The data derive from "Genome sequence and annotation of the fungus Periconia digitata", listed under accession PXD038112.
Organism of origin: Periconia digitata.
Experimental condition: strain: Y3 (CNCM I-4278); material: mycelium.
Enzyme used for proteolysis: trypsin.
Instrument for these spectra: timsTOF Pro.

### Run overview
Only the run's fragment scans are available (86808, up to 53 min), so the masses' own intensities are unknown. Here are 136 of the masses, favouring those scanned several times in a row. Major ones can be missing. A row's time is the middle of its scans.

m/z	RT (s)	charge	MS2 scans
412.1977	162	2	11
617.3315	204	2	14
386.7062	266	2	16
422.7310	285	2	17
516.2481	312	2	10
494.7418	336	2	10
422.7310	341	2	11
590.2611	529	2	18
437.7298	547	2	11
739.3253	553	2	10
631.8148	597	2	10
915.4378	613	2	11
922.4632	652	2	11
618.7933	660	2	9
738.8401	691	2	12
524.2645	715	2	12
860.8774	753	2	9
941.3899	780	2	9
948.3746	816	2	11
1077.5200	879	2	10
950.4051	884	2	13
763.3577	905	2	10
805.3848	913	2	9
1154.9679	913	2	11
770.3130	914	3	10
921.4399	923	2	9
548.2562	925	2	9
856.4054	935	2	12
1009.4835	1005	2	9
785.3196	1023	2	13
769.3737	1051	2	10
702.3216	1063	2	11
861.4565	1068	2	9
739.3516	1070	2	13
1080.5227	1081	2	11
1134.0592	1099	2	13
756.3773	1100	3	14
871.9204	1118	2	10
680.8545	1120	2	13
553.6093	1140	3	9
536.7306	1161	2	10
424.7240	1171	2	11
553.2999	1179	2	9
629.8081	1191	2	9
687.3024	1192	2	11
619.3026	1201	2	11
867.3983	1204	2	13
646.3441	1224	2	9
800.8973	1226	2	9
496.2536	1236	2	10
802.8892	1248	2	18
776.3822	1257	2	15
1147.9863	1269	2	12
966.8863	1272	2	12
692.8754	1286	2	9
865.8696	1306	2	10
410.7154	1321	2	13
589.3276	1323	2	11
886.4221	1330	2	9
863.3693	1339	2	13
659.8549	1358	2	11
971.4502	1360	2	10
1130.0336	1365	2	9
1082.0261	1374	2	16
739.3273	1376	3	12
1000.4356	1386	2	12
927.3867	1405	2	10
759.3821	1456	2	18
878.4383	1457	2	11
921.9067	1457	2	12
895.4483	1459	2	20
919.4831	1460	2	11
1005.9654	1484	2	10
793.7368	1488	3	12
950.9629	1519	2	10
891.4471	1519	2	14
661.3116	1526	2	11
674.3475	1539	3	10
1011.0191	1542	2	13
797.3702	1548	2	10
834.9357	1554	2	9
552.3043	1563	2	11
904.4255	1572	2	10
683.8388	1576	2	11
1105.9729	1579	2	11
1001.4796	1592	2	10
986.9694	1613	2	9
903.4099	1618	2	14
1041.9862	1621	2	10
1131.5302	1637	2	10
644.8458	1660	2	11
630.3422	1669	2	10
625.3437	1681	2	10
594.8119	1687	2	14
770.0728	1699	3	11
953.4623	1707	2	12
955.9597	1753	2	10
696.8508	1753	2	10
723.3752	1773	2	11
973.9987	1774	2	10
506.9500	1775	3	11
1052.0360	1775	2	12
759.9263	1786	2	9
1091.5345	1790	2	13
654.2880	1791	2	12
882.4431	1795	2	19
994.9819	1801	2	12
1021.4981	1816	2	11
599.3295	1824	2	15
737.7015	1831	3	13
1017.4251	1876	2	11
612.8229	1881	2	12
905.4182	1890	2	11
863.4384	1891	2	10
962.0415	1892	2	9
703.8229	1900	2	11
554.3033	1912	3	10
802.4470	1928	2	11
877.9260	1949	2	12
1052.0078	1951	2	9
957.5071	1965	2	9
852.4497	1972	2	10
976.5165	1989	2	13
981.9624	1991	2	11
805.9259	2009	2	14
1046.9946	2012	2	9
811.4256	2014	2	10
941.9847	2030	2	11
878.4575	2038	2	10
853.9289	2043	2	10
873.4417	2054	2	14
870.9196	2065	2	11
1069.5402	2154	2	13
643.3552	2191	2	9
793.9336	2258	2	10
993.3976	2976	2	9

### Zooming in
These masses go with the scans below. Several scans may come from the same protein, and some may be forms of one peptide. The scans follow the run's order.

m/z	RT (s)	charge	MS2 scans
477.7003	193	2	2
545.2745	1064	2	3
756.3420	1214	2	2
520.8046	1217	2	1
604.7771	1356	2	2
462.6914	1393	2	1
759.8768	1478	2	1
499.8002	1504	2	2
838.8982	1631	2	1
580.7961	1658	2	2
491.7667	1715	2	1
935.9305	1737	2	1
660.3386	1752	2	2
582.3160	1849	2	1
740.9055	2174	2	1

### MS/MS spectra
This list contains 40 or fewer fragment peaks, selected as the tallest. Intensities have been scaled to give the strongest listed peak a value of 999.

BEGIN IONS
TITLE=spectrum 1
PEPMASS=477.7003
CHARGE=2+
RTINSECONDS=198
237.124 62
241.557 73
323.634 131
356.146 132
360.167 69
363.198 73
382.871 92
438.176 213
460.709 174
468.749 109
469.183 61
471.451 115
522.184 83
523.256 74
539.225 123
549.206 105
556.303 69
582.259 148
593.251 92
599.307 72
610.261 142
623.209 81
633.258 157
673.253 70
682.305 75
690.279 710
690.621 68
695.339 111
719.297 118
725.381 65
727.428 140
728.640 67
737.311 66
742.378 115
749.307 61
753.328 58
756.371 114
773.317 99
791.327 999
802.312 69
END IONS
Marked peaks: none made
Best hit: unidentified

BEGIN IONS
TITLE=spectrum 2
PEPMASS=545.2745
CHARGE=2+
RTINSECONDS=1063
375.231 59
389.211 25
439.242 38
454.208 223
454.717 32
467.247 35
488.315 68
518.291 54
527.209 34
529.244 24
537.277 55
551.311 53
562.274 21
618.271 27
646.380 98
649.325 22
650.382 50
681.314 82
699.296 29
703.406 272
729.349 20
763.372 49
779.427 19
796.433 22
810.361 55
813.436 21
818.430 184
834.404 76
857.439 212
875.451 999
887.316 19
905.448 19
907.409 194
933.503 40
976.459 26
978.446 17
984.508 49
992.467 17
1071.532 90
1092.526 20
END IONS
Marked peaks: none made
Best hit: not identified

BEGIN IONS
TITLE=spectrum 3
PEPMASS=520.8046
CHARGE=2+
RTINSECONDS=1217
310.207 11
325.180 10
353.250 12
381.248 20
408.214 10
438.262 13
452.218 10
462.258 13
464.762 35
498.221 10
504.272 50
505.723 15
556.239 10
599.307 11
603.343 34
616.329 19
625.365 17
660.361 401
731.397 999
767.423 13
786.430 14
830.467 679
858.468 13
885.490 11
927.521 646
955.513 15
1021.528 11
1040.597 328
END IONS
Marked peaks: 310.207: b3, 353.250: a4, 381.248: b4, 438.262: b5, 504.272: y4, 603.343: y5, 660.361: y6, 731.397: y7, 767.423: b8, 830.467: y8, 927.521: y9, 1040.597: prec
Best hit: LPVAGVETVR (prob. 0.99)

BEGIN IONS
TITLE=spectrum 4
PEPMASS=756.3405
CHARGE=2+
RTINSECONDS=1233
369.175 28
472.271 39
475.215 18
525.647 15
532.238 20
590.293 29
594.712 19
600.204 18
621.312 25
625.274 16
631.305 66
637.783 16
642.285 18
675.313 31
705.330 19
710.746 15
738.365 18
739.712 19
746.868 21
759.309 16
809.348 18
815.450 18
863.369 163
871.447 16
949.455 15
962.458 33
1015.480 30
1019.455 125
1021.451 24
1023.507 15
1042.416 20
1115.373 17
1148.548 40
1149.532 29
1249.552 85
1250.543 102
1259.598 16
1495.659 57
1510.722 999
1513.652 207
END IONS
Marked peaks: 472.271: y4, 475.215: b4-H2O, 532.238: b5-H2O, 625.274: y11++, 631.305: b6-H2O, 809.348: b7, 863.369: y7, 962.458: y8, 1019.455: y9, 1249.552: y11
Best hit: YVTEGVC(cam)AC(cam)PDIK (prob. 0.99)

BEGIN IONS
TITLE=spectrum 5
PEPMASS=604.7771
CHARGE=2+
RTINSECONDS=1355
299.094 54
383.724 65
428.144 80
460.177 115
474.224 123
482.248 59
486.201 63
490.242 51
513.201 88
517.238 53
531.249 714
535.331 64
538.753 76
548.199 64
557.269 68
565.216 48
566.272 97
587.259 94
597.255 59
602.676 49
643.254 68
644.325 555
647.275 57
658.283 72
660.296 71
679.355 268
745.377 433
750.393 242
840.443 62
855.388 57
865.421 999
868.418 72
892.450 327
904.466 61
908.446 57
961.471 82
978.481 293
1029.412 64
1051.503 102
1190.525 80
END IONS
Marked peaks: 299.094: b3-H2O, 474.224: y4, 490.242: y9++, 531.249: y5, 538.753: y10-NH3++, 548.199: b5-NH3, 565.216: b5, 644.325: y6, 660.296: b6-H2O, 745.377: y7, 892.450: y8, 961.471: y9-H2O
Best hit: DNSFTLGPSDR (prob. 0.99)

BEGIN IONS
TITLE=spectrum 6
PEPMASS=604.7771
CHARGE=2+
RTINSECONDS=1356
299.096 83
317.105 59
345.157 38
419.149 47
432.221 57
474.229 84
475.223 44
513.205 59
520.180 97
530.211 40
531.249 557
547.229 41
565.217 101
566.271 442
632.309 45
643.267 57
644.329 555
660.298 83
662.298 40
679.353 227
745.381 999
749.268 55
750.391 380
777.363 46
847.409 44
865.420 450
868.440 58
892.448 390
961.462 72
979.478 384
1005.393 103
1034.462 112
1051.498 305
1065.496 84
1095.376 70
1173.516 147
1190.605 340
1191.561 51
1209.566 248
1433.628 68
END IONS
Same precursor as scan 5 and at about the same time. The peaks in common include that scan's b5, y4, y5, y6, y7 and y8.
Marked peaks: 299.096: b3-H2O, 317.105: b3, 474.229: y4, 531.249: y5, 565.217: b5, 644.329: y6, 660.298: b6-H2O, 745.381: y7, 892.448: y8, 961.462: y9-H2O, 979.478: y9
Best hit: DNSFTLGPSDR (prob. 0.99)

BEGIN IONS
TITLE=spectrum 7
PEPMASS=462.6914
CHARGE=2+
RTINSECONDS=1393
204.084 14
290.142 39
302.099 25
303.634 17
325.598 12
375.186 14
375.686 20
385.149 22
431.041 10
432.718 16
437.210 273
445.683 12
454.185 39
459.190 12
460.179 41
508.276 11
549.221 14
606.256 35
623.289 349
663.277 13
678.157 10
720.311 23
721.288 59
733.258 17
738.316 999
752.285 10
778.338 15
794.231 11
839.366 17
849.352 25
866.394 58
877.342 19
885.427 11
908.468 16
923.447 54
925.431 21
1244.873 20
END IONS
Marked peaks: 290.142: y2, 302.099: b3, 303.634: y4-NH3++, 437.210: y3, 454.185: prec-NH3++, 606.256: y4-NH3, 623.289: y4, 720.311: y5-H2O, 721.288: y5-NH3, 738.316: y5, 849.352: y6-H2O
Best hit: GEDWFDR (prob. 0.99)

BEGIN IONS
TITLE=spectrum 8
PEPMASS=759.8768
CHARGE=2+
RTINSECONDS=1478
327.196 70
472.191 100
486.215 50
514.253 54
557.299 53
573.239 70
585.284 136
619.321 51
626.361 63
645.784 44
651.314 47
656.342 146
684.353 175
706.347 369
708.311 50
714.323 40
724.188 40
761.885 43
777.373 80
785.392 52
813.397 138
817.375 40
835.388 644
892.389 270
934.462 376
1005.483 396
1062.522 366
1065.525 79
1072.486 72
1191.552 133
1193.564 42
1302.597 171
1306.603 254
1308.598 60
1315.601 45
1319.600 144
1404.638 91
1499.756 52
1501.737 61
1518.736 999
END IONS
Marked peaks: 514.253: b5, 585.284: b6, 619.321: y6, 684.353: b7, 706.347: y7, 813.397: b8, 817.375: y8-H2O, 835.388: y8, 934.462: y9, 1062.522: y11, 1191.552: y12, 1306.603: y13, 1315.601: b13, 1518.736: prec
Best hit: LVDEGAVESNGLMGK (prob. 0.99)

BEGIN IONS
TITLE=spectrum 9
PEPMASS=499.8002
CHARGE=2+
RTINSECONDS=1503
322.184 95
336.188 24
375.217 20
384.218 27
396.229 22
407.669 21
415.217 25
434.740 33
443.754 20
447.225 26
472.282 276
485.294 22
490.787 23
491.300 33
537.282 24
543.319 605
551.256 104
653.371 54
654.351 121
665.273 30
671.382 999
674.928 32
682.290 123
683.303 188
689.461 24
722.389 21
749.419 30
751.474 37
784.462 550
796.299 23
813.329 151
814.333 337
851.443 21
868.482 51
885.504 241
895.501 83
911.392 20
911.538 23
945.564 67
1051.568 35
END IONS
Marked peaks: 336.188: y6++, 384.218: y7-NH3++, 434.740: y8-NH3++, 472.282: y4, 490.787: prec-H2O++, 543.319: y5, 653.371: y6-H2O, 654.351: y6-NH3, 671.382: y6, 784.462: y7, 868.482: y8-NH3, 885.504: y8
Best hit: LTLQAPLSR (prob. 0.99)

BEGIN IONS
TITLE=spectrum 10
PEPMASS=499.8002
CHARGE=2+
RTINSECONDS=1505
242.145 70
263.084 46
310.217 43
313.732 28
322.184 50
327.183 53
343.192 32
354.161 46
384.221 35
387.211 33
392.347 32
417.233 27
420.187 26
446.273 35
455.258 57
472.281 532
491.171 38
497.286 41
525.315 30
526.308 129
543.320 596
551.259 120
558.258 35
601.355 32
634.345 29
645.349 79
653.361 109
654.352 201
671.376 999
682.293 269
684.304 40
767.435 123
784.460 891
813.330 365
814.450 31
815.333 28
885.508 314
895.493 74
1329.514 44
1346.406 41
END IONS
Same precursor as scan 9 and at about the same time. Shared peaks include scan 9's y4, y5, y6, y7 and y8.
Marked peaks: 327.183: y6-H2O++, 343.192: internal TLQ, 384.221: y7-NH3++, 455.258: y4-NH3, 472.281: y4, 525.315: y5-H2O, 543.320: y5, 653.361: y6-H2O, 654.352: y6-NH3, 671.376: y6, 767.435: y7-NH3, 784.460: y7, 885.508: y8
Best hit: LTLQAPLSR (prob. 0.99)

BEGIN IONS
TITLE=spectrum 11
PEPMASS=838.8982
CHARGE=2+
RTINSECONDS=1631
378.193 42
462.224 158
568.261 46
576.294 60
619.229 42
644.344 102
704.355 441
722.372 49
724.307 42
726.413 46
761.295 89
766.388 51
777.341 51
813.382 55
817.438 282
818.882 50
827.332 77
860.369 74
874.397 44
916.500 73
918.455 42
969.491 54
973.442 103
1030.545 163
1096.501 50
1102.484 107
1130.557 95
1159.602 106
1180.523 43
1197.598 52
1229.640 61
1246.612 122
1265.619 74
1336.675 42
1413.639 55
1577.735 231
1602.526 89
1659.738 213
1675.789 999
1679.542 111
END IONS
Marked peaks: 462.224: y4, 704.355: y6, 761.295: b7, 817.438: y7, 860.369: b8, 916.500: y8, 973.442: b9, 1030.545: y9, 1102.484: b10, 1159.602: y10, 1246.612: y11, 1413.639: b13-H2O, 1577.735: y14
Best hit: VSDESENVLEIDTAR (prob. 0.99)

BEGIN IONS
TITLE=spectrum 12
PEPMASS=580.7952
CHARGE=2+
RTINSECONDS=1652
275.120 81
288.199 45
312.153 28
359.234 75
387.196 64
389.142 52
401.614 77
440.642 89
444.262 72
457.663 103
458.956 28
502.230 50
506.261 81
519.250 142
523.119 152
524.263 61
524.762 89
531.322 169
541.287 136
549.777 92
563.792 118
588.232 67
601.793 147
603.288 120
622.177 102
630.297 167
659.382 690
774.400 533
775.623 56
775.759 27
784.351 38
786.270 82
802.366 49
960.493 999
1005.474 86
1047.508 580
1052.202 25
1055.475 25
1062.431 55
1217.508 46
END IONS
Marked peaks: 288.199: y2, 359.234: y3, 387.196: b3, 389.142: internal SWD, 502.230: b4, 524.263: y9++, 531.322: y5, 630.297: b5, 659.382: y6, 774.400: y7, 784.351: b7-H2O, 802.366: b7, 960.493: y8, 1047.508: y9
Best hit: ISWDQATALR (prob. 0.90)

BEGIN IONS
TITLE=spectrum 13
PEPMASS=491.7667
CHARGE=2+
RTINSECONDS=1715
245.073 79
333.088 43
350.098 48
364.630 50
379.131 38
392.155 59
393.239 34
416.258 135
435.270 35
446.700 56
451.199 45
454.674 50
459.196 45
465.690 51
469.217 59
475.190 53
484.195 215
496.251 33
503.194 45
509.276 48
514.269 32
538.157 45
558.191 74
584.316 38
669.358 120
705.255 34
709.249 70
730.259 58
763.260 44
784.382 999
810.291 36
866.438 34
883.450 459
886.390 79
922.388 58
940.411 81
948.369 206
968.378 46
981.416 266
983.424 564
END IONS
Marked peaks: 669.358: y5, 784.382: y6, 866.438: y7-NH3, 883.450: y7
Best hit: VVDEFVFK (prob. 0.45)

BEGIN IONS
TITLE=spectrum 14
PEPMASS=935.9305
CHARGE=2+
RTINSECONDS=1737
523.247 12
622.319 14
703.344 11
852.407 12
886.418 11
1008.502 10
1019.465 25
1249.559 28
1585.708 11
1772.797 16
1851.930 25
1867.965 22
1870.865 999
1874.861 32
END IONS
Marked peaks: 523.247: b4, 622.319: b5, 703.344: y6, 852.407: b7, 886.418: y15++, 1008.502: b9, 1019.465: y9, 1249.559: y11, 1870.865: prec
Best hit: VPYYVTEGVC(cam)AC(cam)PDIK (prob. 0.90)

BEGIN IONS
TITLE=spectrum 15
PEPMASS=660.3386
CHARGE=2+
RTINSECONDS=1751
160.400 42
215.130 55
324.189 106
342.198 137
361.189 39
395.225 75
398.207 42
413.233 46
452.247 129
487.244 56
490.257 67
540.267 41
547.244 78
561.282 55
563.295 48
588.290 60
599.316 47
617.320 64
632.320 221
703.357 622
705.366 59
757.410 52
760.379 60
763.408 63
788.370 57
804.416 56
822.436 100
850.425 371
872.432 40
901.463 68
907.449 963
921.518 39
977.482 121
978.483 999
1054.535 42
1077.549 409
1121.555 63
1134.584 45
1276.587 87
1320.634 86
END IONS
Marked peaks: 324.189: b3-H2O, 342.198: b3, 395.225: b4-H2O, 413.233: b4, 452.247: b5-H2O, 561.282: y5, 599.316: b6-H2O, 617.320: b6, 632.320: y6, 703.357: y7, 850.425: y8, 907.449: y9, 978.483: y10, 1077.549: y11
Best hit: ELVAGFAAAEVDK (prob. 0.99)

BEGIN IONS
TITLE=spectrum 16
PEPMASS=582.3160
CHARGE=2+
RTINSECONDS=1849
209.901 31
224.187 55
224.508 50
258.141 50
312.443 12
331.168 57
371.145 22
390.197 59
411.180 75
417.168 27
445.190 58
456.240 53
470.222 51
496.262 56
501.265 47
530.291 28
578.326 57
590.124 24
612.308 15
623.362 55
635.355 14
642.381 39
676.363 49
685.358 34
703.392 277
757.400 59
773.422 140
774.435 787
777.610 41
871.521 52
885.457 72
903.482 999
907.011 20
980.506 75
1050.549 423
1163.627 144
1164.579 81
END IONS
Marked peaks: 258.141: y2-NH3, 390.197: b3, 703.392: y6, 757.400: y7-NH3, 774.435: y7, 885.457: y8-H2O, 903.482: y8, 1050.549: y9, 1163.627: prec
Best hit: IFEALDSLQK (prob. 0.85)

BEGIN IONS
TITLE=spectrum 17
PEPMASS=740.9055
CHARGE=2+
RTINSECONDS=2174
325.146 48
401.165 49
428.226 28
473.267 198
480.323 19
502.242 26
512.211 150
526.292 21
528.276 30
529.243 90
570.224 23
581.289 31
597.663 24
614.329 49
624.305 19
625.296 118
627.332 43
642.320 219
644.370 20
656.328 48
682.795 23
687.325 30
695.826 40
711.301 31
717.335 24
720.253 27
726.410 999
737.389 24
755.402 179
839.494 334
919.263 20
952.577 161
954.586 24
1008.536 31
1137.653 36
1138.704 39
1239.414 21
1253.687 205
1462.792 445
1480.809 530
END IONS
Marked peaks: 325.146: b3-H2O, 473.267: y5, 512.211: b4-NH3, 528.276: internal DWLL, 529.243: b4, 614.329: a5, 624.305: b5-H2O, 625.296: b5-NH3, 642.320: b5, 726.410: y8, 737.389: b6-H2O, 755.402: b6, 839.494: y9, 952.577: y10, 1008.536: b9, 1253.687: y12, 1480.809: prec
Best hit: QVDWLLPGVPATGK (prob. 0.90)

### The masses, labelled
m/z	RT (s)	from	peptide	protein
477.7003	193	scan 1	no label	-
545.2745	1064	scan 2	no label	-
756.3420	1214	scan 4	YVTEGVC(cam)AC(cam)PDIK	SnoaL-like domain-containing protein (A0A9W4XQK3)
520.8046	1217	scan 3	LPVAGVETVR	SnoaL-like domain-containing protein (A0A9W4XQK3)
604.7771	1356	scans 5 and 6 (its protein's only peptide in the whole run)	DNSFTLGPSDR	GTP cyclohydrolase II (A0A9W4XTH4) (rests on one peptide)
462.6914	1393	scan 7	GEDWFDR	CipC-like antibiotic response protein (A0A9W4U600)
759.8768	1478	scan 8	LVDEGAVESNGLMGK	SnoaL-like domain-containing protein (A0A9W4XQK3)
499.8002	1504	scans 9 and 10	LTLQAPLSR	SnoaL-like domain-containing protein (A0A9W4XQK3)
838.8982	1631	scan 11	VSDESENVLEIDTAR	Alpha-galactosidase (A0A9W4XS82)
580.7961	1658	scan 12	ISWDQATALR	SnoaL-like domain-containing protein (A0A9W4XQK3)
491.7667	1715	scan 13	VVDEFVFK (only a guess)	SnoaL-like domain-containing protein (A0A9W4XQK3), if the peptide is right
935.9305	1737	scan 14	VPYYVTEGVC(cam)AC(cam)PDIK	SnoaL-like domain-containing protein (A0A9W4XQK3)
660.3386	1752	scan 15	ELVAGFAAAEVDK	CipC-like antibiotic response protein (A0A9W4U600)
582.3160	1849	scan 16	IFEALDSLQK	Alpha-galactosidase (A0A9W4XS82)
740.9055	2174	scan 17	QVDWLLPGVPATGK	SnoaL-like domain-containing protein (A0A9W4XQK3)

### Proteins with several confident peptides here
- Scans 3, 4, 8, 9, 10, 12, 14 and 17: 7 peptides of SnoaL-like domain-containing protein (PDIGIT_LOCUS2074, A0A9W4XQK3). These scans cover residues 34-42, 126-141, 348-361, 383-392, 423-432 and 434-448 of its 456 residues. Scan 13 may belong here too.
- Scans 7 and 15: 2 peptides of CipC-like antibiotic response protein (PDIGIT_LOCUS2987, A0A9W4U600). These scans cover residues 63-75 and 81-87 of its 131 residues.
- Scans 11 and 16: 2 peptides of Alpha-galactosidase (PDIGIT_LOCUS8731, A0A9W4XS82). These scans cover residues 343-352 and 829-843 of its 865 residues.